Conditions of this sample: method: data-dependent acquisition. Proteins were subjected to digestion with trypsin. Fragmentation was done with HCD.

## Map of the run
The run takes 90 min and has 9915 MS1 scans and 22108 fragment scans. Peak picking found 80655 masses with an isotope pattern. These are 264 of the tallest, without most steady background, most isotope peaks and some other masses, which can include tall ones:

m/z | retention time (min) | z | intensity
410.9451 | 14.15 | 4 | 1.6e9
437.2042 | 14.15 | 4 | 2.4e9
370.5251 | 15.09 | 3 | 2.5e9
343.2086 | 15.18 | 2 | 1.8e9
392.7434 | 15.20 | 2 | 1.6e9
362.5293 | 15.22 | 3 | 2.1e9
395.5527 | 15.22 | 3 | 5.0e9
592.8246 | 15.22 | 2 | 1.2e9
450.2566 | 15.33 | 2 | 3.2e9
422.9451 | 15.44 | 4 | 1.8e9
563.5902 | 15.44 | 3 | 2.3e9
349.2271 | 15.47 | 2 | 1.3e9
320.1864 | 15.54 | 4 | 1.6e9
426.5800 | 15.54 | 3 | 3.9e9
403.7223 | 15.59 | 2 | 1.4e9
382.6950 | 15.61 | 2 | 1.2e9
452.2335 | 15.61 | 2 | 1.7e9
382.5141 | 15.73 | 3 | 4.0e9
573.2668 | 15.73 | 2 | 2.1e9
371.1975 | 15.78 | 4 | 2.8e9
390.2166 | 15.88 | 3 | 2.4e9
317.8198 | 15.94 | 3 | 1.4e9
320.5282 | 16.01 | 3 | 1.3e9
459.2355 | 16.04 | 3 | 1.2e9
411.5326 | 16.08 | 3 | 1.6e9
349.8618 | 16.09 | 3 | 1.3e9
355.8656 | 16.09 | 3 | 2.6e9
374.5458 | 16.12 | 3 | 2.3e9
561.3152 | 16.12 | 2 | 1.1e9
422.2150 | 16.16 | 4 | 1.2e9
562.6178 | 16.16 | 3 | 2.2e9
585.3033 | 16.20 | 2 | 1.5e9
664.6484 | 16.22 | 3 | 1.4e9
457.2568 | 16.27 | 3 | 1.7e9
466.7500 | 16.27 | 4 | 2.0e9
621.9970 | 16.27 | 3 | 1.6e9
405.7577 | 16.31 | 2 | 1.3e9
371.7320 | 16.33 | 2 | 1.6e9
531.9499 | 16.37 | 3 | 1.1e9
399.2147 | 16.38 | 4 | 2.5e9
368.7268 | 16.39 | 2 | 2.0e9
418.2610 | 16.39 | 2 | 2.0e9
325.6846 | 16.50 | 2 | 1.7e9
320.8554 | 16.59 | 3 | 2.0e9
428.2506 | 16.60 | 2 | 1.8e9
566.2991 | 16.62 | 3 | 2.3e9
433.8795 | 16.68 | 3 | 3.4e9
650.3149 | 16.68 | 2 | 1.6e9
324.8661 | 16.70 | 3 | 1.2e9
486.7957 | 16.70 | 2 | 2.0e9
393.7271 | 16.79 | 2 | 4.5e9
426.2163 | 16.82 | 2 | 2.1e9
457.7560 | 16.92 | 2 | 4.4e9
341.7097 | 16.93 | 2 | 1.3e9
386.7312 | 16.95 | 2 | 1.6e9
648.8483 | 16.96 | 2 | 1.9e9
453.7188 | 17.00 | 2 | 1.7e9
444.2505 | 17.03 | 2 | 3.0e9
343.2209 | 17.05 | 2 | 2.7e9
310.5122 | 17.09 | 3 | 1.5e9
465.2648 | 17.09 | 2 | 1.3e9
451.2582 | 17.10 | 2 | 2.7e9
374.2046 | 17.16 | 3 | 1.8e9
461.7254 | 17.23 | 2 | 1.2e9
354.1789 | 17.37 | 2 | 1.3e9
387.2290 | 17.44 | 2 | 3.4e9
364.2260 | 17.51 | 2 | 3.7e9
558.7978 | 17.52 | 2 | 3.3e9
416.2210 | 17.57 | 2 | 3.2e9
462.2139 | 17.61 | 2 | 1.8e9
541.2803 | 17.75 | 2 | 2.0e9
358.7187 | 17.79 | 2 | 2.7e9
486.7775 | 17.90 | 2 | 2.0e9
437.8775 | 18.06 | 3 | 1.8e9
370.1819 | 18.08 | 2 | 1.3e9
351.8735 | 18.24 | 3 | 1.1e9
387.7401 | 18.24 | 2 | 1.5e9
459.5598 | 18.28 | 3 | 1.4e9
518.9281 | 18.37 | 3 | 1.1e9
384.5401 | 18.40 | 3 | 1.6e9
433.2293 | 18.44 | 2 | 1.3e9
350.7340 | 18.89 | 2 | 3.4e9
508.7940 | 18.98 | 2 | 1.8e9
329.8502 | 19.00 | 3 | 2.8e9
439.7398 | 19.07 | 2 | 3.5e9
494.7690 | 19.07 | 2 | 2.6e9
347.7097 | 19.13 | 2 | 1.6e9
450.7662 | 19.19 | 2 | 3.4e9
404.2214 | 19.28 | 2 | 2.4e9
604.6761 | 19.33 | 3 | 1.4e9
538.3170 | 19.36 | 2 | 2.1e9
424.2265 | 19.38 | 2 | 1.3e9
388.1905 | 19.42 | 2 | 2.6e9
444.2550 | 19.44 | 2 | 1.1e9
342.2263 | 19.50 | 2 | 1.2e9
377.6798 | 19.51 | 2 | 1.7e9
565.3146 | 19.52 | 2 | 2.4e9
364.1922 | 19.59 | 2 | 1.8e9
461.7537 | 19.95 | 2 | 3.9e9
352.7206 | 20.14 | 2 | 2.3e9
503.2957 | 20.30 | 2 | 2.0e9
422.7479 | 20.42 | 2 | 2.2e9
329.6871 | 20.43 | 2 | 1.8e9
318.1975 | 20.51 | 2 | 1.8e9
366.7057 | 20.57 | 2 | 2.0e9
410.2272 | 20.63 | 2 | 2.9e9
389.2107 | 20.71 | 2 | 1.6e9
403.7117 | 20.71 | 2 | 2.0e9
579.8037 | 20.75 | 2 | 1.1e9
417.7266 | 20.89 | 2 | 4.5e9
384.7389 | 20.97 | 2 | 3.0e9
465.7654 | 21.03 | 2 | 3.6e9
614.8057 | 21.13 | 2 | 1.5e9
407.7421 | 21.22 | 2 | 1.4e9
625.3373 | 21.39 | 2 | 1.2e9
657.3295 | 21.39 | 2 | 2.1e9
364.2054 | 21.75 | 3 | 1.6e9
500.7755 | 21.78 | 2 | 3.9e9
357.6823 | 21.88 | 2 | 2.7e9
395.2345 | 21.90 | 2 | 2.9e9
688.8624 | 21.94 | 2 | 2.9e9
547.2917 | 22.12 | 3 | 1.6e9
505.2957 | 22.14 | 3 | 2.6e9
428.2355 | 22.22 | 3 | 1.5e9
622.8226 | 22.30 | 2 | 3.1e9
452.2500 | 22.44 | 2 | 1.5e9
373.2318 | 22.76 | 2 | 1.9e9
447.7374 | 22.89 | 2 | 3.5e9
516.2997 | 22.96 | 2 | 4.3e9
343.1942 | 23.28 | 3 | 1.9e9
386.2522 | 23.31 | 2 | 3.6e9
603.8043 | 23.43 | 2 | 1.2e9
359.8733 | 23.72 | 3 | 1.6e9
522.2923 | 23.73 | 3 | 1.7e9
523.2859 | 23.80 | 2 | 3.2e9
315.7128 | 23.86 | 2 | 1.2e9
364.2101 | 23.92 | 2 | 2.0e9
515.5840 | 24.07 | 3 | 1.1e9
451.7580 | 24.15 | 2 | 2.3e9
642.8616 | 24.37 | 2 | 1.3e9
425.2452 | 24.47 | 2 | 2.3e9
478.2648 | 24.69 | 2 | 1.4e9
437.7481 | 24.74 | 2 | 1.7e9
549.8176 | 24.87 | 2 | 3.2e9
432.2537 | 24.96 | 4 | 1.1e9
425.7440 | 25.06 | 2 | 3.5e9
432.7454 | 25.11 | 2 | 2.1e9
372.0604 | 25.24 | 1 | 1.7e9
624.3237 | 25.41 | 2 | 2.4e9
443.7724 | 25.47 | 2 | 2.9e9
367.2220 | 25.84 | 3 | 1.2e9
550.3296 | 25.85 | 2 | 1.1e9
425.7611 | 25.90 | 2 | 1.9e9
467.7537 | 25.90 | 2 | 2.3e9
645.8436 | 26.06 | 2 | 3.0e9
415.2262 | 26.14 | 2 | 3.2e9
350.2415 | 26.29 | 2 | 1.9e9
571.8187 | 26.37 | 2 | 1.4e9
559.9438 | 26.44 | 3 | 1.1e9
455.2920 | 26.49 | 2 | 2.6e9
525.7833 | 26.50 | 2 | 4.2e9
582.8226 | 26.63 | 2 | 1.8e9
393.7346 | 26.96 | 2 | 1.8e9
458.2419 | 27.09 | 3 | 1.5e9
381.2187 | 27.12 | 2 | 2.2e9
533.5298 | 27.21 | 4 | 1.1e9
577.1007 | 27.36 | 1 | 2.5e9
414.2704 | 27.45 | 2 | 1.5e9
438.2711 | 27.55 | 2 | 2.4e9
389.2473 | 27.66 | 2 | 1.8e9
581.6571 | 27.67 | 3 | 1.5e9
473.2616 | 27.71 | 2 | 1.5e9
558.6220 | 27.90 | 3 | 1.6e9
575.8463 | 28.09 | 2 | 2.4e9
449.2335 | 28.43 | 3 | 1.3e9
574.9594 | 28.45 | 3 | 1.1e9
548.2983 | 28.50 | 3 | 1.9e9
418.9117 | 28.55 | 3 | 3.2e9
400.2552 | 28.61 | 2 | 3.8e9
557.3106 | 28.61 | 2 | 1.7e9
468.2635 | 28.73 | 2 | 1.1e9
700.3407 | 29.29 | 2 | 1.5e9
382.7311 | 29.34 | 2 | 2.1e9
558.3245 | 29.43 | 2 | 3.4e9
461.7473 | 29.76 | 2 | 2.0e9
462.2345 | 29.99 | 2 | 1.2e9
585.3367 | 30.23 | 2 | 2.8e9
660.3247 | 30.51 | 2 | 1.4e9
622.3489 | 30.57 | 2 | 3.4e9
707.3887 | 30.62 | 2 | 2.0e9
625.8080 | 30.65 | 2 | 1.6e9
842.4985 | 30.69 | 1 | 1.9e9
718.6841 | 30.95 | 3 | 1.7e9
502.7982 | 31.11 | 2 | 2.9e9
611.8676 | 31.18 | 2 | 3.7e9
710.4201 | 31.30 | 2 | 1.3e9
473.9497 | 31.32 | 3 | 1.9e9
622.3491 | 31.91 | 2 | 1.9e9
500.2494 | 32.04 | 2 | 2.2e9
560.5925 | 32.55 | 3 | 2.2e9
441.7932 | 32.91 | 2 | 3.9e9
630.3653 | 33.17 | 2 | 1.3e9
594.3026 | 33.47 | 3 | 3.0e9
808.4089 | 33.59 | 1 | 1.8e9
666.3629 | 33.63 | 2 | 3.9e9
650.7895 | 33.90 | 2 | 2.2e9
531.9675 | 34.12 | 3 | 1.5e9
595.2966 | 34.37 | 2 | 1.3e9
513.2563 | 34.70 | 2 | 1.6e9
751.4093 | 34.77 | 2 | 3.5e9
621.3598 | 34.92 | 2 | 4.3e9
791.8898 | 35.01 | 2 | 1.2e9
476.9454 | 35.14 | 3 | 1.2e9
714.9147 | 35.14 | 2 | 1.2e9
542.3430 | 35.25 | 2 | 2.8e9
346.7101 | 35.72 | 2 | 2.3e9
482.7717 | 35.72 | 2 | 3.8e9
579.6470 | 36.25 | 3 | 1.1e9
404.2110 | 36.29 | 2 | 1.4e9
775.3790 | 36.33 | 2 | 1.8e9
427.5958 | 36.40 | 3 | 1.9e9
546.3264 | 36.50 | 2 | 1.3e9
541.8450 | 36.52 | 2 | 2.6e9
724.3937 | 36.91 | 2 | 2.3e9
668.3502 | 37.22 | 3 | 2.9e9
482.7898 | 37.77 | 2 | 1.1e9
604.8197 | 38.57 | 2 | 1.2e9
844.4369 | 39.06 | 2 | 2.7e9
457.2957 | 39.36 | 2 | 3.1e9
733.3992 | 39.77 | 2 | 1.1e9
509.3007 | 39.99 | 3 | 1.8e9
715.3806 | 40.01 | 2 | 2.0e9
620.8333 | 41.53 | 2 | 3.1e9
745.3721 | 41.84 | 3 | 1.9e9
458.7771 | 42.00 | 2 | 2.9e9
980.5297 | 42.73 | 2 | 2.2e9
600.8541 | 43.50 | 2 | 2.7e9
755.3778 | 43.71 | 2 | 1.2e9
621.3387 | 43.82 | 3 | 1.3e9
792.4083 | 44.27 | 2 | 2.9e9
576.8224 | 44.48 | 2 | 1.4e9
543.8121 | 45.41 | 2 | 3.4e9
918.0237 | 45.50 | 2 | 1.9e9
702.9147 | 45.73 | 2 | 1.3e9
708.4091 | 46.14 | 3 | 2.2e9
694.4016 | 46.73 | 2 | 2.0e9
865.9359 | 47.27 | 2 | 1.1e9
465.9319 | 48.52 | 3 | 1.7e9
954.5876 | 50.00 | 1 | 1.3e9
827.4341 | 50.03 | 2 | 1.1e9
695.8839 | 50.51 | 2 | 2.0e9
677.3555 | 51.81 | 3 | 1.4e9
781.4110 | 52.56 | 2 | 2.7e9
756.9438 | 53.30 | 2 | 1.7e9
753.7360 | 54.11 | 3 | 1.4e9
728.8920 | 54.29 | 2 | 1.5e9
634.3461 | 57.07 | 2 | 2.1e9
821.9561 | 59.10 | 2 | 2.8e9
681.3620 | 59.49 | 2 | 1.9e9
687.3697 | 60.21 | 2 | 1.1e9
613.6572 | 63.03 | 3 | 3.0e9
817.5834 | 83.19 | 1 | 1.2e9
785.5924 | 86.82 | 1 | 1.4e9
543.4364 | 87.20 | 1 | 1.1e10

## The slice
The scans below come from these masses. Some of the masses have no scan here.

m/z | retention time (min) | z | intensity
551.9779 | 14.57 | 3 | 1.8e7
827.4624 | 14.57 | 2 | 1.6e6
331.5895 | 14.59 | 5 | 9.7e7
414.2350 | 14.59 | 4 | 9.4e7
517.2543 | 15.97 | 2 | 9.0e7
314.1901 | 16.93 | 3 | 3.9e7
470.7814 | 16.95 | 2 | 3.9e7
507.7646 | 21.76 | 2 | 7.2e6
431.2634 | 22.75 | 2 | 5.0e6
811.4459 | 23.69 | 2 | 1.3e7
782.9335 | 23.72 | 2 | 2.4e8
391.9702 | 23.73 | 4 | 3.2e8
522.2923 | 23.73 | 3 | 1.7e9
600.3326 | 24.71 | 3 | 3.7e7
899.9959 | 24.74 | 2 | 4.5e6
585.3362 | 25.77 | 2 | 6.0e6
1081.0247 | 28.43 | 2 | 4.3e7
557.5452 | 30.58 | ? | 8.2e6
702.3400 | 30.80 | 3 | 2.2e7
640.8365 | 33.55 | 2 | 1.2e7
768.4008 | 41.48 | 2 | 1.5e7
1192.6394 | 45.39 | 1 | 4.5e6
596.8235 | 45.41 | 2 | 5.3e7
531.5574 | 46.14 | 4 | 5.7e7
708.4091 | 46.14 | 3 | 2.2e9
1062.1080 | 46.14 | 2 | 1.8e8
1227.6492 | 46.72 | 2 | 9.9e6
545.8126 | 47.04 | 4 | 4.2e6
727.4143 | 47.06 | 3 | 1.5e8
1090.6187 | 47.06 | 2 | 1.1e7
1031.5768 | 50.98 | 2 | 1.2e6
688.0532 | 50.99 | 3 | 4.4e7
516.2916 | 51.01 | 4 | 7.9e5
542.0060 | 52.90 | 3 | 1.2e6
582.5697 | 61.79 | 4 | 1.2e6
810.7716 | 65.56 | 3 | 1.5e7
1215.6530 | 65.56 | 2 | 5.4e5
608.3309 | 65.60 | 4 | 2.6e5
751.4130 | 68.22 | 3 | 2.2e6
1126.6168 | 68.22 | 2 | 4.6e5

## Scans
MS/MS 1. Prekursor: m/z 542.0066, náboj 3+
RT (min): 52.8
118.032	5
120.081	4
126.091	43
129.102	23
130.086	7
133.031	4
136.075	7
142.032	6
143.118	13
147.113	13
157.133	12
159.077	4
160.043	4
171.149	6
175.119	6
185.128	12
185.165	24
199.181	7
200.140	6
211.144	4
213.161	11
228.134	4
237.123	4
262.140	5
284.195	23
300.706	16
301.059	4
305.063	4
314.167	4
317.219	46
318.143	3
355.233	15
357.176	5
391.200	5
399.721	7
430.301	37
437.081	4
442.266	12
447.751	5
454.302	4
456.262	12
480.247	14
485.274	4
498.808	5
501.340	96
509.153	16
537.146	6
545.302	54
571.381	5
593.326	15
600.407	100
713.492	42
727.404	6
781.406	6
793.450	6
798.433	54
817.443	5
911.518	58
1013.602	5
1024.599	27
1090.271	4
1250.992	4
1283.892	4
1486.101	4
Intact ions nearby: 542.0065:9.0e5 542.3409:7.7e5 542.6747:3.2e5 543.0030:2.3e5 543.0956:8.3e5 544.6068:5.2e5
Assignments: y1 +K = 147.113, y2 +K[+42.0106] = 317.219, y3 +L = 430.301, y4 +A = 501.340, y5 +V = 600.407, y5++ = 300.706, y6 +L = 713.492, b4 = 485.274, b6 +LE = 727.404, b7 +A = 798.433, b7++ = 399.721, b8 +L = 911.518, b8++ = 456.262, b9 +L = 1024.599, y1-H2O = 129.102, y1-NH3 = 130.086, b7-NH3 = 781.406, b8-NH3++ = 447.751, internal AL-CO = 157.133, internal AL = 185.128, internal LV-CO = 185.165, internal NL-CO = 200.140, internal LV = 213.161, internal NL = 228.134, internal LK[+42.0106] = 284.195, internal ALK[+42.0106] = 355.233, internal ENL = 357.176, internal VALK[+42.0106] = 454.302, imm K(ac)-NH3 = 126.091, imm K(ac) = 143.118
Peptide call: LKENLEALLVALK[+42.0106]K
Chance of being right: 0.90
Could also be: -

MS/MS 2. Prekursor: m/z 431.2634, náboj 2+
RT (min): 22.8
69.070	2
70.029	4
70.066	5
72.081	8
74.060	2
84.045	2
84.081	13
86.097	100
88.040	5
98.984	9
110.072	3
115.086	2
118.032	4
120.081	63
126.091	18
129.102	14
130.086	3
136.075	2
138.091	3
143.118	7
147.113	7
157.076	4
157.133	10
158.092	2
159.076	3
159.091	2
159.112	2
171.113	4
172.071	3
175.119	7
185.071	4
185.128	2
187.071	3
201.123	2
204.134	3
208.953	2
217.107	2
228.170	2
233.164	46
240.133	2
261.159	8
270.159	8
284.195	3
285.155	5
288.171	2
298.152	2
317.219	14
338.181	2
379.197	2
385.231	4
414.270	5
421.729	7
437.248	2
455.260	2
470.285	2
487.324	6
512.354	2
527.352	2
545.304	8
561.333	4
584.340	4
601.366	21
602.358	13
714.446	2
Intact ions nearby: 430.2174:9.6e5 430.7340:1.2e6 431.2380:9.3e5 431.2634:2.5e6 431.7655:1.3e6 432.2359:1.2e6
Assignments: y1 +K = 147.113, y2 +K[+42.0106] = 317.219, y4 +GL = 487.324, y5 +N = 601.366, y6 +I = 714.446, b2 +FI = 261.159, b5 +NGL = 545.304, y1-H2O = 129.102, y1-NH3 = 130.086, y5-NH3 = 584.340, a2 = 233.164, internal GL = 171.113, internal NG = 172.071, internal LK[+42.0106] = 284.195, internal ING = 285.155, internal NGLK[+42.0106] = 455.260, imm K-NH3 = 84.081, imm L/I = 86.097, imm F = 120.081, imm K(ac)-NH3 = 126.091, imm K(ac) = 143.118
Peptide call: FINGLK[+42.0106]K
Chance of being right: 0.90
Could also be: -

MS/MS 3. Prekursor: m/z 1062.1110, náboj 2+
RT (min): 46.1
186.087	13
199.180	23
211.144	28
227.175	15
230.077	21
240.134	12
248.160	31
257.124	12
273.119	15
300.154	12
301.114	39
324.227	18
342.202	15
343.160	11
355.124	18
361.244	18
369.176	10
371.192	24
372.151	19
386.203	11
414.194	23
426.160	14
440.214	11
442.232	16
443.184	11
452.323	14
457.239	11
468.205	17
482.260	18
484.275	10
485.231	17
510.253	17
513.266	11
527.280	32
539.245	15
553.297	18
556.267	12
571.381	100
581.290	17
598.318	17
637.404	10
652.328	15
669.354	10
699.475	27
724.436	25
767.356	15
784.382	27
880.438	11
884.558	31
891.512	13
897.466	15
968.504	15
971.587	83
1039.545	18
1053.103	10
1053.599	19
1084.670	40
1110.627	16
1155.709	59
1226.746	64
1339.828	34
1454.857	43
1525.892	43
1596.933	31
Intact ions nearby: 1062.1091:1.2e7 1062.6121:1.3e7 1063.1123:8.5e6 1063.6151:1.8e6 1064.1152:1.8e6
Assignments: y2 +TK = 248.160, y3 +I = 361.244, y5 +PL = 571.381, y6 +K = 699.475, y8 +GQ = 884.558, y9 +S = 971.587, y10 +I = 1084.670, y11 +A = 1155.709, y12 +A = 1226.746, y13 +L = 1339.828, y14 +D = 1454.857, y15 +A = 1525.892, y16 +A = 1596.933, y18++ +NA = 891.512, b2 +LL = 227.175, b3 +D = 342.202, b5 +NA = 527.280, b6 +A = 598.318, b7 +A = 669.354, b8 +D = 784.382, b9 +L = 897.466, b10 +A = 968.504, b11 +A = 1039.545, b5-NH3 = 510.253, b6-NH3 = 581.290, b7-NH3 = 652.328, b8-NH3 = 767.356, b9-NH3 = 880.438, a2 = 199.180, parent-H2O++ = 1053.103, parent-NH3++ = 1053.599, internal NA = 186.087, internal PL = 211.144, internal DN = 230.077, internal NAA = 257.124, internal SGQ = 273.119, internal ADL = 300.154, internal DNA = 301.114, internal PLI = 324.227, internal LDN = 343.160, internal AADL = 371.192, internal DNAA = 372.151, internal ISGQ = 386.203, internal KPLI = 452.323
Peptide call: LLDNAAADLAAISGQKPLITK
Chance of being right: 0.99
Could also be: -

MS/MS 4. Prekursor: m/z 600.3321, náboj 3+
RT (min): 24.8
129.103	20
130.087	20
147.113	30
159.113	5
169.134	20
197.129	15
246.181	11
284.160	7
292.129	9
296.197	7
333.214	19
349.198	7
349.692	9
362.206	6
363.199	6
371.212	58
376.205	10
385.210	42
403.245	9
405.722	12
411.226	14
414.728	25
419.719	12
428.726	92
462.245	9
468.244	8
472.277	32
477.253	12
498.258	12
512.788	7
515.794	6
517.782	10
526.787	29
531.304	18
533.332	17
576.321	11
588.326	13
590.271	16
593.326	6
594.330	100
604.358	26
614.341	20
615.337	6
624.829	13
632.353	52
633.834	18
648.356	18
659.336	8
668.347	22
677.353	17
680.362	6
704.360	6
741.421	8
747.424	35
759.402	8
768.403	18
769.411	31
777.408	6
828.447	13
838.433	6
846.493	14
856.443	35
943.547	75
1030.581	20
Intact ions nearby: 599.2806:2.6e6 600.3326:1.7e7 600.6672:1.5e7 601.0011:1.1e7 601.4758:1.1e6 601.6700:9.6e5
Assignments: y1 +K = 147.113, y2 +V = 246.181, y3 +S = 333.214, y5 +SI = 533.332, y6 +D = 648.356, y7 +V = 747.424, y8 +V = 846.493, y9 +P = 943.547, y9++ = 472.277, y10 +S = 1030.581, y10++ = 515.794, b3 +RVF = 403.245, b4 +Q = 531.304, b5 +T = 632.353, b6 +H = 769.411, b6++ = 385.210, b7 +S = 856.443, b7++ = 428.726, b8++ +P = 477.253, b9++ +V = 526.787, b10++ +V = 576.321, b11++ +D = 633.834, b12++ +S = 677.353, b14++ +IS = 777.408, y1-H2O = 129.103, y1-NH3 = 130.087, b5-H2O = 614.341, b6-H2O++ = 376.205, b7-H2O = 838.433, b7-H2O++ = 419.719, b8-H2O++ = 468.244, b9-H2O++ = 517.782, b11-H2O++ = 624.829, b12-H2O++ = 668.347, b14-H2O++ = 768.403, a5 = 604.358, a6 = 741.421, a7 = 828.447, parent-H2O+++ = 594.330, internal PV-CO = 169.134, internal PV = 197.129, internal SPV = 284.160, internal PVV = 296.197, internal PVVD = 411.226, internal PVVDS = 498.258
Peptide call: RVFQTHSPVVDSISVK
Chance of being right: 0.99
Could also be: -

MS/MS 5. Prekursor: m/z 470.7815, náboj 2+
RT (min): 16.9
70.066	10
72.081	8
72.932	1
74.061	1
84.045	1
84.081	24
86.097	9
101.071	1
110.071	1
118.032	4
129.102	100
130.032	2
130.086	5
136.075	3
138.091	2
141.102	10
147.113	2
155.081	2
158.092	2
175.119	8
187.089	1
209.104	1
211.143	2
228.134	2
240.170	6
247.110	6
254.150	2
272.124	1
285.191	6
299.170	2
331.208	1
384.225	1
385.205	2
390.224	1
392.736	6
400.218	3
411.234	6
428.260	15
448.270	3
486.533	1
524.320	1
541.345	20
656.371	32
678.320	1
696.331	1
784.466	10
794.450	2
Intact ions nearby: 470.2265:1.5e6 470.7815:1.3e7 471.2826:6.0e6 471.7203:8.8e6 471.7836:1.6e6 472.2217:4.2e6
Assignments: y1 +R = 175.119, y3 +GV = 331.208, y4 +P = 428.260, y5 +L = 541.345, y6 +D = 656.371, y7 +K = 784.466, y7++ = 392.736, b2 +[+57.0215]-VK = 285.191, b3 +D = 400.218, y1-NH3 = 158.092, y4-NH3 = 411.234, y5-NH3 = 524.320, y7-NH3++ = 384.225, a1 = 129.102, internal PG = 155.081, internal LP = 211.143, internal PGV = 254.150, imm P = 70.066, imm V = 72.081, imm K-NH3 = 84.081, imm L/I = 86.097
Peptide call: [+57.0215]-VKDLPGVR
Chance of being right: 0.90
Could also be: -

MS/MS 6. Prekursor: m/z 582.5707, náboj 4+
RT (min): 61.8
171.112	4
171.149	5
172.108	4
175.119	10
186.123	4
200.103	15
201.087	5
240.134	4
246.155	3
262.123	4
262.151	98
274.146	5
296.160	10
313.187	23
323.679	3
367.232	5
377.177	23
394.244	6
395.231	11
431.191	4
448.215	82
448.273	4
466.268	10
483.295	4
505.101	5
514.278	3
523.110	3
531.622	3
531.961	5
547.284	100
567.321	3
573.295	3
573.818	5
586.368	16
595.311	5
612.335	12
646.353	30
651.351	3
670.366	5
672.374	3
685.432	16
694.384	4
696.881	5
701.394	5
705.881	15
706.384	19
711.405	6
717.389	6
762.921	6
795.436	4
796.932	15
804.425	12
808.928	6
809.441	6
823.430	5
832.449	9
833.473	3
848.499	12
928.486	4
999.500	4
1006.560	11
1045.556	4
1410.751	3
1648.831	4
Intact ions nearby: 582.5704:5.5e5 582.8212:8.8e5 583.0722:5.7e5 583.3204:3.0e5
Assignments: y1 +R = 175.119, y2 +S = 262.151, y3 +D = 377.177, y4 +A = 448.215, y5 +V = 547.284, y5++ = 274.146, y6 +V = 646.353, y6++ = 323.679, y7 +A = 717.389, y8 +S = 804.425, y11 +GAL = 1045.556, y16++ = 808.928, b2 +QA = 200.103, b3 +I = 313.187, b5 +VA = 483.295, b6 +E = 612.335, b7 +V = 711.405, b13++ = 670.366, b14 +A = 1410.751, b14++ = 705.881, y4-NH3 = 431.191, y11-H2O++ = 514.278, b3-NH3 = 296.160, b4-H2O = 394.244, b4-NH3 = 395.231, b5-NH3 = 466.268, b6-NH3 = 595.311, b7-NH3 = 694.384, b14-H2O++ = 696.881, b16-H2O++ = 796.932, b17-H2O++ = 832.449, a2 = 172.108, internal VA = 171.112, internal AE = 201.087, b14++ iso1 = 706.384
Peptide call: QAIVAEVSEVAK[+57.0215]GALSAVVADSR
Chance of being right: 0.40
Could also be: QAIVAEVSE[+57.0215]VAKGALSAVVADSR (0.30)
The site of the modification is ambiguous.

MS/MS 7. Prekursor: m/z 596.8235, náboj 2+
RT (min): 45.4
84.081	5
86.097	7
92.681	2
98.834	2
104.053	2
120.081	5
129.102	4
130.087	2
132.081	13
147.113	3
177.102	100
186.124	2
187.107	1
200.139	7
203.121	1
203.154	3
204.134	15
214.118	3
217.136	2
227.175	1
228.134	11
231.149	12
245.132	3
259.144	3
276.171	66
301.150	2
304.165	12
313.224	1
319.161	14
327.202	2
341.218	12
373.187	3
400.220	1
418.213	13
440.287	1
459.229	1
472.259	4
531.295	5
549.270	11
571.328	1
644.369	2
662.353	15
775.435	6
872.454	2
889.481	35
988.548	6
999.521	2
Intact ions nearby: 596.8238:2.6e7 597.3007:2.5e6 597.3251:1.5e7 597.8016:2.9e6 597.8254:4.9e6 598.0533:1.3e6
Assignments: y1 +K = 147.113, y2 +G = 204.134, y3 +D = 319.161, y5 +MV = 549.270, y6 +L = 662.353, y7 +I = 775.435, y8 +N = 889.481, y9 +V = 988.548, b2 +[+57.0215]-FV = 304.165, b3 +N = 418.213, b4 +I = 531.295, y1-H2O = 129.102, y1-NH3 = 130.087, y2-H2O = 186.124, y2-NH3 = 187.107, y3-H2O = 301.150, y4-H2O = 400.220, y8-NH3 = 872.454, a1 = 177.102, a2 = 276.171, internal NI-CO = 200.139, internal VN = 214.118, internal LM-CO = 217.136, internal IL = 227.175, internal NI = 228.134, internal LM = 245.132, internal VNI = 327.202, internal NIL = 341.218, internal VNIL = 440.287, internal LMVD = 459.229, internal NILM = 472.259, imm K-NH3 = 84.081, imm L/I = 86.097, imm M = 104.053, imm F = 120.081
Peptide call: [+57.0215]-FVNILMVDGK
Chance of being right: 0.90
Could also be: -

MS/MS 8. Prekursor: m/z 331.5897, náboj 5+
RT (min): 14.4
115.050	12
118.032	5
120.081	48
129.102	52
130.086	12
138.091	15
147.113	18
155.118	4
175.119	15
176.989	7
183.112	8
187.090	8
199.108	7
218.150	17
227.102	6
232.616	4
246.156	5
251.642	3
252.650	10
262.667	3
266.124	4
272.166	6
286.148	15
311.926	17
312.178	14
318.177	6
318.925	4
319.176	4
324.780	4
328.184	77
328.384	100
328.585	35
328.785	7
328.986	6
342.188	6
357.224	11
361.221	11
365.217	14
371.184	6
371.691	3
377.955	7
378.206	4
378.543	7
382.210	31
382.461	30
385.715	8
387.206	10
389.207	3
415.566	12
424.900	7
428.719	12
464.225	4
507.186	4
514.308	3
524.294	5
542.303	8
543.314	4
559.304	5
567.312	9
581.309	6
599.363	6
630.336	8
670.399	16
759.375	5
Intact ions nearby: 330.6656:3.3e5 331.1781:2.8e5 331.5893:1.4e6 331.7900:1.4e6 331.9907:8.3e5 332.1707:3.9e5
Assignments: y1 +K = 147.113, y2 +A = 218.150, y3 +F = 365.217, y3++ = 183.112, y4++ +H = 251.642, y6 +AG = 630.336, y7 +E = 759.375, y8++ +P = 428.719, y8+++ = 286.148, b6 = 670.399, y1-H2O = 129.102, y1-NH3 = 130.086, y7-H2O++ = 371.184, parent-NH3^5 = 328.184, internal AGH = 266.124, internal ANR = 342.188, internal RVT = 357.224, imm F = 120.081, parent-NH3^5 iso1 = 328.384, parent-NH3^5 iso2 = 328.585, parent-NH3^5 iso3 = 328.785
Peptide call: KANRVTKPEAGHFAK
Chance of being right: 0.99
Could also be: -

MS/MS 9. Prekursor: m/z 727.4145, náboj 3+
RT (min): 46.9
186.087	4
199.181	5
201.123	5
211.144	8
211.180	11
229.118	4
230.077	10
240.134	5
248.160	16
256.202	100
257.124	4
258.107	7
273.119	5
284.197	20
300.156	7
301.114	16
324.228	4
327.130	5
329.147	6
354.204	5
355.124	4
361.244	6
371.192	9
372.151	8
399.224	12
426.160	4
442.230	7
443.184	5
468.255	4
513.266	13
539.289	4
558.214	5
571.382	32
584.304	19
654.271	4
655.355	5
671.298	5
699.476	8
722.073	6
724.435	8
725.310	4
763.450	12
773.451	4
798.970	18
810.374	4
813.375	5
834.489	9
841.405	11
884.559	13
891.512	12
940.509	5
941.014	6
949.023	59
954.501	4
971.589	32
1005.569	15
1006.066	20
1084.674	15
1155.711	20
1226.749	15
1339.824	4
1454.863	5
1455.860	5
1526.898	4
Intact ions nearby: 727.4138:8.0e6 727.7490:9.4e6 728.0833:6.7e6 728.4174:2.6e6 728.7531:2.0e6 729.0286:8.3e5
Against scan 3, this peptide measures about 57.01 Da heavier. The peaks in common include that scan's y8, y9, y10, y11, y12, y13, y14 and y18++. Moved by the same mass: that scan's b2 to 284.197, b3 to 399.224, b5 to 584.304, b8 to 841.405.
Assignments: y2 +TK = 248.160, y3 +I = 361.244, y5 +PL = 571.382, y6 +K = 699.476, y8 +GQ = 884.559, y9 +S = 971.589, y10 +I = 1084.674, y11 +A = 1155.711, y12 +A = 1226.749, y13 +L = 1339.824, y14 +D = 1454.863, y15++ +A = 763.450, y16++ +A = 798.970, y17++ +A = 834.489, y18++ +N = 891.512, y19++ +D = 949.023, y20++ +L = 1005.569, b2 +[+57.0215]-LL = 284.197, b3 +D = 399.224, b4 +N = 513.266, b5 +A = 584.304, b8 +AAD = 841.405, y19-NH3++ = 940.509, a2 = 256.202, internal NA = 186.087, internal IS = 201.123, internal PL = 211.144, internal LD = 229.118, internal DN = 230.077, internal NAA = 257.124, internal AAD = 258.107, internal SGQ = 273.119, internal ADL = 300.156, internal DNA = 301.114, internal PLI = 324.228, internal AAAD = 329.147, internal AADL = 371.192, internal DNAA = 372.151, y19-NH3++ iso1 = 941.014, y20++ iso1 = 1006.066, y14 iso1 = 1455.860
Peptide call: [+57.0215]-LLDNAAADLAAISGQKPLITK
Chance of being right: 0.85
Could also be: -

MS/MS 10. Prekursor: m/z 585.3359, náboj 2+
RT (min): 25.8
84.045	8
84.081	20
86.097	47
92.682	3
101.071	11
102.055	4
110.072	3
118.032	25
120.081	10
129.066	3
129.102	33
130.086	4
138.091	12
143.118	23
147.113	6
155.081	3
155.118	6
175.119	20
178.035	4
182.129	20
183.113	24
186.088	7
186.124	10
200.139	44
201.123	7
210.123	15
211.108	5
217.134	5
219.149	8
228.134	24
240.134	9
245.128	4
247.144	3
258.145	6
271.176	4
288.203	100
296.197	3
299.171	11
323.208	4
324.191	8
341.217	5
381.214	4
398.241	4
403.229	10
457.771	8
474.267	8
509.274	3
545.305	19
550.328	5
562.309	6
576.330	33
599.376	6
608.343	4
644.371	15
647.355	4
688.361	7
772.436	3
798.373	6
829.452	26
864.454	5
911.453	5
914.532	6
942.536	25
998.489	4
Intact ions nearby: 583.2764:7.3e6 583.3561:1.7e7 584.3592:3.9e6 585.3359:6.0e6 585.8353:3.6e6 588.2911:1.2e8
Assignments: y1 +R = 175.119, y2 +L = 288.203, y3 +D = 403.229, y4 +A = 474.267, y5 +A = 545.305, y6 +V = 644.371, y7 +Q = 772.436, y8 +G = 829.452, y9 +I = 942.536, b2 +QV = 228.134, b3 +I = 341.217, b4 +G = 398.241, y2-NH3 = 271.176, b2-H2O = 210.123, b2-NH3 = 211.108, b3-H2O = 323.208, b3-NH3 = 324.191, b4-NH3 = 381.214, b5-NH3 = 509.274, b6-NH3 = 608.343, b9-H2O = 864.454, a1 = 101.071, a2 = 200.139, parent-H2O++ = 576.330, internal GQ = 186.088, internal IGQ = 299.171, imm Q-NH3 = 84.045, imm L/I = 86.097
Peptide call: QVIGQVAADLR
Chance of being right: 0.99
Could also be: -

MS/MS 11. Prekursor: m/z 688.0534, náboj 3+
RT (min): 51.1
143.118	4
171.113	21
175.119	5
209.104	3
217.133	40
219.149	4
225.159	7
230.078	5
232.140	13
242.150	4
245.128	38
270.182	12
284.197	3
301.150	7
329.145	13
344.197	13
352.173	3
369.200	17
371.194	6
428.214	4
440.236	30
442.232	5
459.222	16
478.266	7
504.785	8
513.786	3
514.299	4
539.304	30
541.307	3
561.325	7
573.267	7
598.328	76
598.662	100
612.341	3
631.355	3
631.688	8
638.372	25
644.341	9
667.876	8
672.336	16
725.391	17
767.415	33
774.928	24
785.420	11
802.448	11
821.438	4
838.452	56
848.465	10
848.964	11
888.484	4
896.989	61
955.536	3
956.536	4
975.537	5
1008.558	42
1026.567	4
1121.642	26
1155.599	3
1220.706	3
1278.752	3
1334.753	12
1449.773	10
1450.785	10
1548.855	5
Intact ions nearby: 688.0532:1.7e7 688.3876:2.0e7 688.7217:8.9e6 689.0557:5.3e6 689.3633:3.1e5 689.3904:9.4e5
Assignments: y1 +R = 175.119, y2 +G = 232.140, y3 +H = 369.200, y4 +A = 440.236, y5 +V = 539.304, y6 +V = 638.372, y7 +E = 767.415, y8 +A = 838.452, y9 +K[+42.0106] = 1008.558, y9++ = 504.785, y10 +I = 1121.642, y10++ = 561.325, y11 +V = 1220.706, y13 +GG = 1334.753, y13++ = 667.876, y14 +D = 1449.773, y14++ = 725.391, y15 +V = 1548.855, y15++ = 774.928, y16++ +F = 848.465, y17++ +P = 896.989, y17+++ = 598.328, y18+++ +V = 631.355, b2 +IG = 171.113, b3 +V = 270.182, b5 +PF = 514.299, b8 +VDG = 785.420, y3-NH3 = 352.173, a2 = 143.118, internal AH = 209.104, internal PF-CO = 217.133, internal DGG = 230.078, internal K[+42.0106]A = 242.150, internal PF = 245.128, internal IK[+42.0106] = 284.197, internal VDGG = 329.145, internal VPF = 344.197, internal K[+42.0106]AE = 371.194, internal PFVD = 459.222, internal PFVDGG = 573.267, y17+++ iso1 = 598.662, y18+++ iso1 = 631.688, y16++ iso1 = 848.964, y14 iso1 = 1450.785
Peptide call: IGVPFVDGGVIK[+42.0106]AEVVAHGR
Chance of being right: 0.90
Could also be: -

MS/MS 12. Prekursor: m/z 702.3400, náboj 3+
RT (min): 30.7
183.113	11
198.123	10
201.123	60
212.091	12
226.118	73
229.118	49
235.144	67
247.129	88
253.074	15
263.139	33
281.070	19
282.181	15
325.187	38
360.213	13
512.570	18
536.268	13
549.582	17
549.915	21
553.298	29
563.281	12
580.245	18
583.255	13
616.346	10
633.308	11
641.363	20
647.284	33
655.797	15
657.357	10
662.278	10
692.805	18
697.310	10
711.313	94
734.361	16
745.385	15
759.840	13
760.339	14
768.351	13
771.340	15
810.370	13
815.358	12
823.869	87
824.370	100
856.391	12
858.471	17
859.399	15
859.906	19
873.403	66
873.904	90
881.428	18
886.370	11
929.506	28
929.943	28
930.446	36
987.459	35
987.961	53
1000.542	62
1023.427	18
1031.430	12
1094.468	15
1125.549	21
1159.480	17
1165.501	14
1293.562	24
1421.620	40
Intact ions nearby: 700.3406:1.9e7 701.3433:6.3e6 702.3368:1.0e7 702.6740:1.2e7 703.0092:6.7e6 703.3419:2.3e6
Assignments: y2 +DI = 247.129, y3 +L = 360.213, b2 +VY = 263.139, b7 = 771.340, b8 +N[+0.9840] = 886.370, b9 +H = 1023.427, b10 +A = 1094.468, b11 +A = 1165.501, b11++ = 583.255, b12 +Q = 1293.562, b12++ = 647.284, b13 +Q = 1421.620, b13++ = 711.313, b14++ +P = 759.840, b15++ +Q = 823.869, b16++ +V = 873.403, b17++ +L = 929.943, b18++ +D = 987.459, y2-H2O = 229.118, b15-NH3++ = 815.358, a2 = 235.144, internal QP-CO = 198.123, internal QP = 226.118, internal PQV = 325.187, internal PQVLD = 553.298, b14++ iso1 = 760.339, b15++ iso1 = 824.370, b16++ iso1 = 873.904, b17++ iso1 = 930.446, b18++ iso1 = 987.961
Peptide call: VYAGNEHN[+0.9840]HAAQQPQVLDI
Chance of being right: 0.75
Could also be: VYAGN[+0.9840]EHNHAAQQPQVLDI (0.20)
The site of the modification is ambiguous.

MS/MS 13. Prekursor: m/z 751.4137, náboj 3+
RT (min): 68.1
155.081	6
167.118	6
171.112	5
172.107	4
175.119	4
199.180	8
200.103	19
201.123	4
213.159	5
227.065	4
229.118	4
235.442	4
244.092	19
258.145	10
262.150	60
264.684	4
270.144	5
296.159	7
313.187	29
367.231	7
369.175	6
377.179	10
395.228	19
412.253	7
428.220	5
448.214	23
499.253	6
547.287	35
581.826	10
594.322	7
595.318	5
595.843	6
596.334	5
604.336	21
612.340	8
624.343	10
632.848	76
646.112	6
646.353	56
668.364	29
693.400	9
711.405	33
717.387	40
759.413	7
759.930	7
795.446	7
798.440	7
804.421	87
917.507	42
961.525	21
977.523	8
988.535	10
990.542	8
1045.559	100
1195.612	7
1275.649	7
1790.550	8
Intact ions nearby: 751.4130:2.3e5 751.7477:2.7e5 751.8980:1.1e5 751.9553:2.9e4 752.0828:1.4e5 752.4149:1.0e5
Assignments: y1 +R = 175.119, y2 +S = 262.150, y3 +D = 377.179, y4 +A = 448.214, y5 +V = 547.287, y6 +V = 646.353, y7 +A = 717.387, y8 +S = 804.421, y9 +L = 917.507, y10 +A = 988.535, y11 +G = 1045.559, b2 +QA = 200.103, b3 +I = 313.187, b4 +V = 412.253, b6 +AE = 612.340, b7 +V = 711.405, b8 +S = 798.440, b12++ = 604.336, b13++ +G = 632.848, b14++ +A = 668.364, y20-H2O++ = 961.525, b3-NH3 = 296.159, b4-NH3 = 395.228, b6-H2O = 594.322, b6-NH3 = 595.318, b7-H2O = 693.400, b10-H2O = 990.542, b13-NH3++ = 624.343, b16-H2O++ = 759.413, a2 = 172.107, internal VA = 171.112, internal LS = 201.123, internal IV = 213.159, internal EV = 229.118, internal SAV = 258.145, internal SE[-18.0106]VA = 369.175
Peptide call: QAIVAEVSE[-18.0106]VAKGALSAVVADSR
Chance of being right: 0.25
Could also be: QAIVAEVS[-18.0106]EVAKGALSAVVADSR (0.10)
The site of the modification is ambiguous.

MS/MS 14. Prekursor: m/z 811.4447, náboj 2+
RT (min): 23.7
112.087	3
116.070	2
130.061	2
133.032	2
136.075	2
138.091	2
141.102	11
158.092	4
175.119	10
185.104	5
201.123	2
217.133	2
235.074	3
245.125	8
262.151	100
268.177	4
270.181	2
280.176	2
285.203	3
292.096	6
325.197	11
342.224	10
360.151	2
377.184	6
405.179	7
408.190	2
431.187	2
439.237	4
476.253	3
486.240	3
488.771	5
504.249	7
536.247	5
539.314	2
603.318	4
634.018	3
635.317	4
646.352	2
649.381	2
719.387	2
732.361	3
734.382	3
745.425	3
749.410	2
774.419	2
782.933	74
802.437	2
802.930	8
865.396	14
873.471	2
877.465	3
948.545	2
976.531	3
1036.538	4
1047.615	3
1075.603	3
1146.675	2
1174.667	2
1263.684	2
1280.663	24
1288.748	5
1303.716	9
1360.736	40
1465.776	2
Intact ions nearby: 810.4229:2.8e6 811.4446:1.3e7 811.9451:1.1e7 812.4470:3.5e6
Assignments: y1 +R = 175.119, y2 +S = 262.151, y6 = 646.352, y7 +V = 745.425, y8 +Q = 873.471, y9 +Y = 1036.538, y11 +PF = 1280.663, b2 +[+57.0215]-KR = 342.224, b5 +PFY = 749.410, b6 +Q = 877.465, b6++ = 439.237, b7 +V = 976.531, b7++ = 488.771, b8 +V = 1075.603, b9 +V = 1174.667, b11 +AD = 1360.736, y1-NH3 = 158.092, y2-NH3 = 245.125, y3-NH3 = 360.151, y4-NH3 = 431.187, b2-NH3 = 325.197, a7 = 948.545, a8 = 1047.615, a9 = 1146.675, parent-H2O++ = 802.437, parent-NH3++ = 802.930, internal VVA = 270.181, internal PFY = 408.190, internal PFYQ = 536.247, internal PFYQV = 635.317, internal PFYQVV = 734.382, imm R-NH3 = 112.087, imm Y = 136.075
Peptide call: [+57.0215]-KRPFYQVVVADSR
Chance of being right: 0.35
Could also be: K[+57.0215]RPFYQVVVADSR (0.35)
The site of the modification is ambiguous.

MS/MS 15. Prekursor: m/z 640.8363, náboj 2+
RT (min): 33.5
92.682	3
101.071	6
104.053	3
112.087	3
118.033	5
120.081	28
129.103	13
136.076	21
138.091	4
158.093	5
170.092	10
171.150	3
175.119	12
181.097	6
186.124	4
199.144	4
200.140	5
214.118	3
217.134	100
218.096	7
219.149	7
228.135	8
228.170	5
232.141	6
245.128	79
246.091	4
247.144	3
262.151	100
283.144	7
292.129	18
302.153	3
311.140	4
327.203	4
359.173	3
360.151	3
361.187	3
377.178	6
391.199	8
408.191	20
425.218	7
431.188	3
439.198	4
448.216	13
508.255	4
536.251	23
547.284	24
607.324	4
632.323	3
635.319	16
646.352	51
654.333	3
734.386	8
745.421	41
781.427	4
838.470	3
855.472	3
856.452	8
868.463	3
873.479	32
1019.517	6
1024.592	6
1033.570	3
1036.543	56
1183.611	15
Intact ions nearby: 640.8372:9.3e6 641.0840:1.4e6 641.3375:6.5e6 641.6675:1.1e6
Assignments: y1 +R = 175.119, y2 +S = 262.151, y3 +D = 377.178, y4 +A = 448.216, y5 +V = 547.284, y6 +V = 646.352, y7 +V = 745.421, y8 +Q = 873.479, y9 +Y = 1036.543, y10 +F = 1183.611, b2 +PF = 245.128, b3 +Y = 408.191, b4 +Q = 536.251, b5 +V = 635.319, b6 +V = 734.386, b9 +VAD = 1019.517, y1-NH3 = 158.093, y3-NH3 = 360.151, y4-NH3 = 431.188, y8-H2O = 855.472, y8-NH3 = 856.452, a2 = 217.134, a4 = 508.255, a5 = 607.324, parent-NH3++ = 632.323, internal VV-CO = 171.150, internal VV = 199.144, internal QV-CO = 200.140, internal QV = 228.135, internal FY-CO = 283.144, internal YQ = 292.129, internal FY = 311.140, internal QVV = 327.203, internal YQV = 391.199, internal FYQ = 439.198, imm Q = 101.071, imm R-NH3 = 112.087, imm F = 120.081, imm Y = 136.076
Peptide call: PFYQVVVADSR
Chance of being right: 0.99
Could also be: -

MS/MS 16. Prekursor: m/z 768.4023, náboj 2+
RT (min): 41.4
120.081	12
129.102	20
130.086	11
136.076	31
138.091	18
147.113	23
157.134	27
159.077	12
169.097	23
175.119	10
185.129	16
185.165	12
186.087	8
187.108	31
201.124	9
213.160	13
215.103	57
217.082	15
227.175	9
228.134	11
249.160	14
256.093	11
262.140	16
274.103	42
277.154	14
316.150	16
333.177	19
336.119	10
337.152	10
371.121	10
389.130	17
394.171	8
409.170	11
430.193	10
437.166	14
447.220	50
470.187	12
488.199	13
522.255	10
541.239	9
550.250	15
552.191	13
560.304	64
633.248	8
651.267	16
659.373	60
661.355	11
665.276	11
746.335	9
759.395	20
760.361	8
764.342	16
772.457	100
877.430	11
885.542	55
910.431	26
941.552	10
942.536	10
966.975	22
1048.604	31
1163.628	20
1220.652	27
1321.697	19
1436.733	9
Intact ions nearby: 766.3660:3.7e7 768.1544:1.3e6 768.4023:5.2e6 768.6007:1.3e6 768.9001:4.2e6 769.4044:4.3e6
Assignments: y1 +K = 147.113, y2 +D = 262.140, y3 +A = 333.177, y4 +N = 447.220, y5 +L = 560.304, y6 +V = 659.373, y7 +I = 772.457, y8 +I = 885.542, y9 +Y = 1048.604, y10 +D = 1163.628, y11 +G = 1220.652, y12 +T = 1321.697, y12++ = 661.355, y13 +D = 1436.733, b2 +VD = 215.103, b3 +T = 316.150, b5 +GD = 488.199, b6 +Y = 651.267, b7 +I = 764.342, b8 +I = 877.430, y1-H2O = 129.102, y1-NH3 = 130.086, y4-NH3 = 430.193, b5-H2O = 470.187, b6-H2O = 633.248, b7-H2O = 746.335, a2 = 187.108, parent-H2O++ = 759.395, internal TG = 159.077, internal IV-CO = 185.165, internal NA = 186.087, internal IV = 213.160, internal DT = 217.082, internal II = 227.175, internal LN = 228.134, internal YI-CO = 249.160, internal DTG-H2O = 256.093, internal DTG = 274.103, internal YI = 277.154, internal GDY = 336.119, internal DTGD = 389.130, internal TGDY = 437.166, imm Y = 136.076
Peptide call: VDTGDYIIVLNADK
Chance of being right: 0.99
Could also be: -

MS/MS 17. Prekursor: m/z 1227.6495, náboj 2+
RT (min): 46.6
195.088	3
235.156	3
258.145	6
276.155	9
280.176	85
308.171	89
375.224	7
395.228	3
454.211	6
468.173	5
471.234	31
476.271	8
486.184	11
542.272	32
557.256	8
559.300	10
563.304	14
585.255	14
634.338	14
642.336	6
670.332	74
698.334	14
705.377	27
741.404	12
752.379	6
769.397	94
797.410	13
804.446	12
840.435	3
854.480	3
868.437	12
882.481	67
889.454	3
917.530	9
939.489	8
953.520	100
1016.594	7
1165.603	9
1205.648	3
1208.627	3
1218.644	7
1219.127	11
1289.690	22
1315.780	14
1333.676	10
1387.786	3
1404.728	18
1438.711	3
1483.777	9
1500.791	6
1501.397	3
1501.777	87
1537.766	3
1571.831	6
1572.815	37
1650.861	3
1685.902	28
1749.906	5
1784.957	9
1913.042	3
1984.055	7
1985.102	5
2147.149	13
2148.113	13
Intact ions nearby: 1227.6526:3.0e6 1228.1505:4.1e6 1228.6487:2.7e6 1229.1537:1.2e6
Assignments: -
Peptide call: no confident match

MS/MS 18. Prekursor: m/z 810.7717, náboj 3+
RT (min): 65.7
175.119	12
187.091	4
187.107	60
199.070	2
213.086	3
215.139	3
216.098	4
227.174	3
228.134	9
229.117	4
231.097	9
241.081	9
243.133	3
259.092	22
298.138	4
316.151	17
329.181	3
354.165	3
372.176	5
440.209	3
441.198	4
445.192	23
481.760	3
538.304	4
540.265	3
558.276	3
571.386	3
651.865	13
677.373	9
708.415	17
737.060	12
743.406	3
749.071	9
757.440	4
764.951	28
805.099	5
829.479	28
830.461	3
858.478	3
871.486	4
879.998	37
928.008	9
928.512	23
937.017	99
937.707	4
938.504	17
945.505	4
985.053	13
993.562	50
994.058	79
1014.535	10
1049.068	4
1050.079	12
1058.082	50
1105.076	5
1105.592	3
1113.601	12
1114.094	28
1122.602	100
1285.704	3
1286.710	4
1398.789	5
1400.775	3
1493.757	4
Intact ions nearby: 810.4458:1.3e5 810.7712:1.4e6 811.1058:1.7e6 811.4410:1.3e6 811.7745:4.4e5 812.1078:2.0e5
Assignments: y1 +R = 175.119, y5 = 677.373, y7++ +RE = 481.760, y8++ +L = 538.304, y10++ +NL = 651.865, y11++ +L = 708.415, y12++ +L = 764.951, y13++ +E = 829.479, y14++ +T = 879.998, y15++ +N = 937.017, y16++ +L = 993.562, y17++ +E = 1058.082, y18++ +E = 1122.602, b2 +SV = 187.107, b3 +E = 316.151, b4 +E = 445.192, b5 +L = 558.276, y10-NH3 = 1285.704, y11-NH3 = 1398.789, y14-NH3++ = 871.486, y15-H2O++ = 928.008, y15-NH3++ = 928.512, y16-NH3++ = 985.053, y17-H2O++ = 1049.068, y18-H2O++ = 1113.601, y18-NH3++ = 1114.094, b3-H2O = 298.138, b5-H2O = 540.265, parent-NH3+++ = 805.099, internal TE-H2O = 213.086, internal EL-CO = 215.139, internal NT = 216.098, internal LL = 227.174, internal LN = 228.134, internal VE = 229.117, internal TE = 231.097, internal EE-H2O = 241.081, internal EL = 243.133, internal EE = 259.092, internal LNT = 329.181, internal EEL-H2O = 354.165, internal EEL = 372.176, y16++ iso1 = 994.058, y10-NH3 iso1 = 1286.710
Peptide call: SVEELNTELLNLLREQFNLR
Chance of being right: 0.99
Could also be: -

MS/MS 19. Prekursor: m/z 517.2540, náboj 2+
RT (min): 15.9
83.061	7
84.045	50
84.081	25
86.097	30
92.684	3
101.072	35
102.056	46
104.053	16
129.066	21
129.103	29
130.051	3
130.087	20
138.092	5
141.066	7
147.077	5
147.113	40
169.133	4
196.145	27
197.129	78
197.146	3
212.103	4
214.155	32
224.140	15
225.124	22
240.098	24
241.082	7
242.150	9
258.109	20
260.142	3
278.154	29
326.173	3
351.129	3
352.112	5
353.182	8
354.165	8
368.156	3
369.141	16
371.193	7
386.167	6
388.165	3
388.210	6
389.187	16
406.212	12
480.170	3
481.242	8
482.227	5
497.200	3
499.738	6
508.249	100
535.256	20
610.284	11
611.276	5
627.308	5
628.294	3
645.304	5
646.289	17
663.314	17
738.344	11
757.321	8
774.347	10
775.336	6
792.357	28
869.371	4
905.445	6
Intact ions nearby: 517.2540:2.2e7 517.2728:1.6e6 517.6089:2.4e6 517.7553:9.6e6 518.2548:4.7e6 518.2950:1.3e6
Assignments: y1 +K = 147.113, y2 +M = 278.154, y3 +Q = 406.212, y4 +E = 535.256, y5 +Q = 663.314, y6 +E = 792.357, y7 +I = 905.445, b2 +QI = 242.150, b3 +E = 371.193, b5 +QE = 628.294, y1-H2O = 129.103, y1-NH3 = 130.087, y2-H2O = 260.142, y3-NH3 = 389.187, y5-H2O = 645.304, y5-NH3 = 646.289, y6-H2O = 774.347, y6-NH3 = 775.336, y6-NH3++ = 388.165, b2-H2O = 224.140, b2-NH3 = 225.124, b3-H2O = 353.182, b3-NH3 = 354.165, b4-H2O = 481.242, b4-NH3 = 482.227, b5-H2O = 610.284, b6-H2O = 738.344, a1 = 101.072, a2 = 214.155, parent-H2O++ = 508.249, internal EQ-H2O = 240.098, internal EQ = 258.109, internal QEQ-H2O = 368.156, internal QEQ = 386.167, imm E-H2O = 84.045, imm K-NH3 = 84.081, imm L/I = 86.097, imm E = 102.056, imm M = 104.053
Peptide call: QIEQEQMK
Chance of being right: 0.50
Could also be: QLEQEQMK (0.50)
These differ only by I and L, which have the same mass.

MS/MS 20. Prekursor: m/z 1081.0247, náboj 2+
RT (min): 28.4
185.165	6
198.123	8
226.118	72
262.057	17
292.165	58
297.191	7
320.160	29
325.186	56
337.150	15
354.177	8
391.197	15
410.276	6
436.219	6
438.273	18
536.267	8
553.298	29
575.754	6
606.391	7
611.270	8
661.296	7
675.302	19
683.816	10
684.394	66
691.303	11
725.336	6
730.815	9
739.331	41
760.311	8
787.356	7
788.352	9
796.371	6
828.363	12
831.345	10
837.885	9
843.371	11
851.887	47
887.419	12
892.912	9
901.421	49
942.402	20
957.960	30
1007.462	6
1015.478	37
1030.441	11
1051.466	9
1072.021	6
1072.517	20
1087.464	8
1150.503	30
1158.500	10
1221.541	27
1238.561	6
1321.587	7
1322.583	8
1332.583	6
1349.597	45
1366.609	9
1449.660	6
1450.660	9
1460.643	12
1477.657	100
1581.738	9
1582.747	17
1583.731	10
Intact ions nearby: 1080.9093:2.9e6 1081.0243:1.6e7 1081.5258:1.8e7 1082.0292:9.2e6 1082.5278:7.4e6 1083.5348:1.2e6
Assignments: y6 = 684.394, b2 +[+57.0215]-VY = 320.160, b3 +A = 391.197, b6 +GNE = 691.303, b7 +H = 828.363, b8 +N = 942.402, b10 +HA = 1150.503, b10++ = 575.754, b11 +A = 1221.541, b11++ = 611.270, b12 +Q = 1349.597, b12++ = 675.302, b13 +Q = 1477.657, b13++ = 739.331, b15++ +PQ = 851.887, b16++ +V = 901.421, b17++ +L = 957.960, b18++ +D = 1015.478, y14-NH3 = 1582.747, b13-NH3++ = 730.815, b15-NH3++ = 843.371, b16-NH3++ = 892.912, a2 = 292.165, a13 = 1449.660, parent-H2O++ = 1072.021, parent-NH3++ = 1072.517, internal QP-CO = 198.123, internal QP = 226.118, internal PQV = 325.186, internal QQP = 354.177, internal PQVL = 438.273, internal PQVLD = 553.298, a13 iso1 = 1450.660
Peptide call: [+57.0215]-VYAGNEHNHAAQQPQVLDI
Chance of being right: 0.60
Could also be: -

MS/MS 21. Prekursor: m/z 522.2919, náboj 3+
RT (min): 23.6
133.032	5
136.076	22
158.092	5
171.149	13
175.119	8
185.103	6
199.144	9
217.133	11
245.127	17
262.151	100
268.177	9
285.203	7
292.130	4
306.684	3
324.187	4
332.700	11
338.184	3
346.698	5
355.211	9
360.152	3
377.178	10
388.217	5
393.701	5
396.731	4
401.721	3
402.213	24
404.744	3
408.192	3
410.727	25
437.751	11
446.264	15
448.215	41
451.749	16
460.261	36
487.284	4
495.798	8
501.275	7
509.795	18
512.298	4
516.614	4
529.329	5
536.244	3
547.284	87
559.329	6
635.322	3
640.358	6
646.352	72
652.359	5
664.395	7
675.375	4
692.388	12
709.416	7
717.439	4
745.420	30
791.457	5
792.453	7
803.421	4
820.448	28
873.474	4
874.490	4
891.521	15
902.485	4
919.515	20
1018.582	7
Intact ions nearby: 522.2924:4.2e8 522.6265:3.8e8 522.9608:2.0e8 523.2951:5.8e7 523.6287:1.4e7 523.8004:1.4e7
Compared with scan 15, the neutral mass is about 284.20 Da heavier. The peaks in common include scan 15's y1, y2, y3, y4, y5, y6, y7 and y8. Moved by the same mass: scan 15's b2 to 529.329 (b4 here), b3 to 692.388 (b5 here), b4 to 820.448 (b6 here), b5 to 919.515 (b7 here), b6 to 1018.582 (b8 here).
Assignments: y1 +R = 175.119, y2 +S = 262.151, y3 +D = 377.178, y4 +A = 448.215, y5 +V = 547.284, y6 +V = 646.352, y7 +V = 745.420, y8 +Q = 873.474, b2 +KR = 285.203, b4 +PF = 529.329, b5 +Y = 692.388, b5++ = 346.698, b6 +Q = 820.448, b6++ = 410.727, b7 +V = 919.515, b7++ = 460.261, b8 +V = 1018.582, b8++ = 509.795, b9++ +V = 559.329, b11++ +AD = 652.359, y1-NH3 = 158.092, y2-NH3 = 245.127, y3-NH3 = 360.152, b2-NH3 = 268.177, b4-NH3 = 512.298, b5-NH3++ = 338.184, b6-NH3 = 803.421, b6-H2O++ = 401.721, b6-NH3++ = 402.213, b7-NH3 = 902.485, b7-NH3++ = 451.749, a5 = 664.395, a6 = 792.453, a7 = 891.521, parent-NH3+++ = 516.614, internal VV-CO = 171.149, internal VV = 199.144, internal YQ = 292.130, internal PFY = 408.192, internal PFYQV = 635.322, imm Y = 136.076
Peptide call: KRPFYQVVVADSR
Chance of being right: 0.99
Could also be: -

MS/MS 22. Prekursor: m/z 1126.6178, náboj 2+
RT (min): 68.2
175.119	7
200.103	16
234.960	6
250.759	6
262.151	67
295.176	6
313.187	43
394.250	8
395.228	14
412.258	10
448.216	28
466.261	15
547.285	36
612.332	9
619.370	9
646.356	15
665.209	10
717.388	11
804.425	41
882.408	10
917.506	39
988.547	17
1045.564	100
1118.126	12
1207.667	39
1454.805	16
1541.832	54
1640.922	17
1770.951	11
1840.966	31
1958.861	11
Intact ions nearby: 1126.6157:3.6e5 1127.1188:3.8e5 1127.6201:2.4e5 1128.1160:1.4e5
Assignments: y1 +R = 175.119, y2 +S = 262.151, y4 +AD = 448.216, y5 +V = 547.285, y6 +V = 646.356, y7 +A = 717.388, y8 +S = 804.425, y9 +L = 917.506, y10 +A = 988.547, y11 +G = 1045.564, y15 = 1454.805, y16 +S = 1541.832, y19 +AEV = 1840.966, b2 +QA = 200.103, b3 +I = 313.187, b4 +V = 412.258, b6 +AE = 612.332, b12 = 1207.667, b3-H2O = 295.176, b4-H2O = 394.250, b4-NH3 = 395.228, b5-NH3 = 466.261
Peptide call: QAIVAEVSE[-18.0106]VAKGALSAVVADSR
Chance of being right: 0.70
Could also be: QAIVAEVS[-18.0106]EVAKGALSAVVADSR (0.05)
The site of the modification is ambiguous.

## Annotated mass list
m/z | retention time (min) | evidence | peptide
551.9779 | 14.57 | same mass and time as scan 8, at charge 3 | KANRVTKPEAGHFAK
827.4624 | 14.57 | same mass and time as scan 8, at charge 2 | KANRVTKPEAGHFAK
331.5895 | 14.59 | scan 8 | KANRVTKPEAGHFAK
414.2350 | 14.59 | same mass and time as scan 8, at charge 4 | KANRVTKPEAGHFAK
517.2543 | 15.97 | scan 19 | QIEQEQMK (I or L uncertain)
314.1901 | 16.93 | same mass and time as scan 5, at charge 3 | [+57.0215]-VKDLPGVR
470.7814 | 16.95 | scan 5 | [+57.0215]-VKDLPGVR
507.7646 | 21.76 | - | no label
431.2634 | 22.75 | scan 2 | FINGLK[+42.0106]K
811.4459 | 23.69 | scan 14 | [+57.0215]-KRPFYQVVVADSR (only a guess)
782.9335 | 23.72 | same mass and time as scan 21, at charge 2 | KRPFYQVVVADSR
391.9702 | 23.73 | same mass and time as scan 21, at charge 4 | KRPFYQVVVADSR
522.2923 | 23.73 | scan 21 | KRPFYQVVVADSR
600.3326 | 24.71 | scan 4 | RVFQTHSPVVDSISVK
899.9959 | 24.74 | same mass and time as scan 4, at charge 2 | RVFQTHSPVVDSISVK
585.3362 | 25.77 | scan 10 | QVIGQVAADLR
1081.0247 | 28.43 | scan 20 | [+57.0215]-VYAGNEHNHAAQQPQVLDI (uncertain)
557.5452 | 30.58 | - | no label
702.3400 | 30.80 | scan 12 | VYAGNEHN[+0.9840]HAAQQPQVLDI (site uncertain)
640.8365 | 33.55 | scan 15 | PFYQVVVADSR
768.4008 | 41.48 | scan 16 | VDTGDYIIVLNADK
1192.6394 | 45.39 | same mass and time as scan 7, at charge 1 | [+57.0215]-FVNILMVDGK
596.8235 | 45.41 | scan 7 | [+57.0215]-FVNILMVDGK
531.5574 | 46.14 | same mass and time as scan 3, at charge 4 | LLDNAAADLAAISGQKPLITK
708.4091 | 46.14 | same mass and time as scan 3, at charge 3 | LLDNAAADLAAISGQKPLITK
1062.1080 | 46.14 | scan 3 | LLDNAAADLAAISGQKPLITK
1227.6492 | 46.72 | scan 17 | no label
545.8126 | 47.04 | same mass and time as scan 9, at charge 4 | [+57.0215]-LLDNAAADLAAISGQKPLITK
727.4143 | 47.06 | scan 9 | [+57.0215]-LLDNAAADLAAISGQKPLITK
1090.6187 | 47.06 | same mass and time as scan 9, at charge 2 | [+57.0215]-LLDNAAADLAAISGQKPLITK
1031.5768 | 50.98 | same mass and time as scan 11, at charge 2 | IGVPFVDGGVIK[+42.0106]AEVVAHGR
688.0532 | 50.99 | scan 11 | IGVPFVDGGVIK[+42.0106]AEVVAHGR
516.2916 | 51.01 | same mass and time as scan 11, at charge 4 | IGVPFVDGGVIK[+42.0106]AEVVAHGR
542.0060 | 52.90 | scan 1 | LKENLEALLVALK[+42.0106]K
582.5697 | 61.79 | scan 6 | QAIVAEVSEVAK[+57.0215]GALSAVVADSR (only a guess)
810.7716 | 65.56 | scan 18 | SVEELNTELLNLLREQFNLR
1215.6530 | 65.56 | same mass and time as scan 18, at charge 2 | SVEELNTELLNLLREQFNLR
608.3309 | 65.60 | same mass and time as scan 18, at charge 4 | SVEELNTELLNLLREQFNLR
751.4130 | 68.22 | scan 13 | QAIVAEVSE[-18.0106]VAKGALSAVVADSR (only a guess)
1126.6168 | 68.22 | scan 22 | QAIVAEVSE[-18.0106]VAKGALSAVVADSR (uncertain)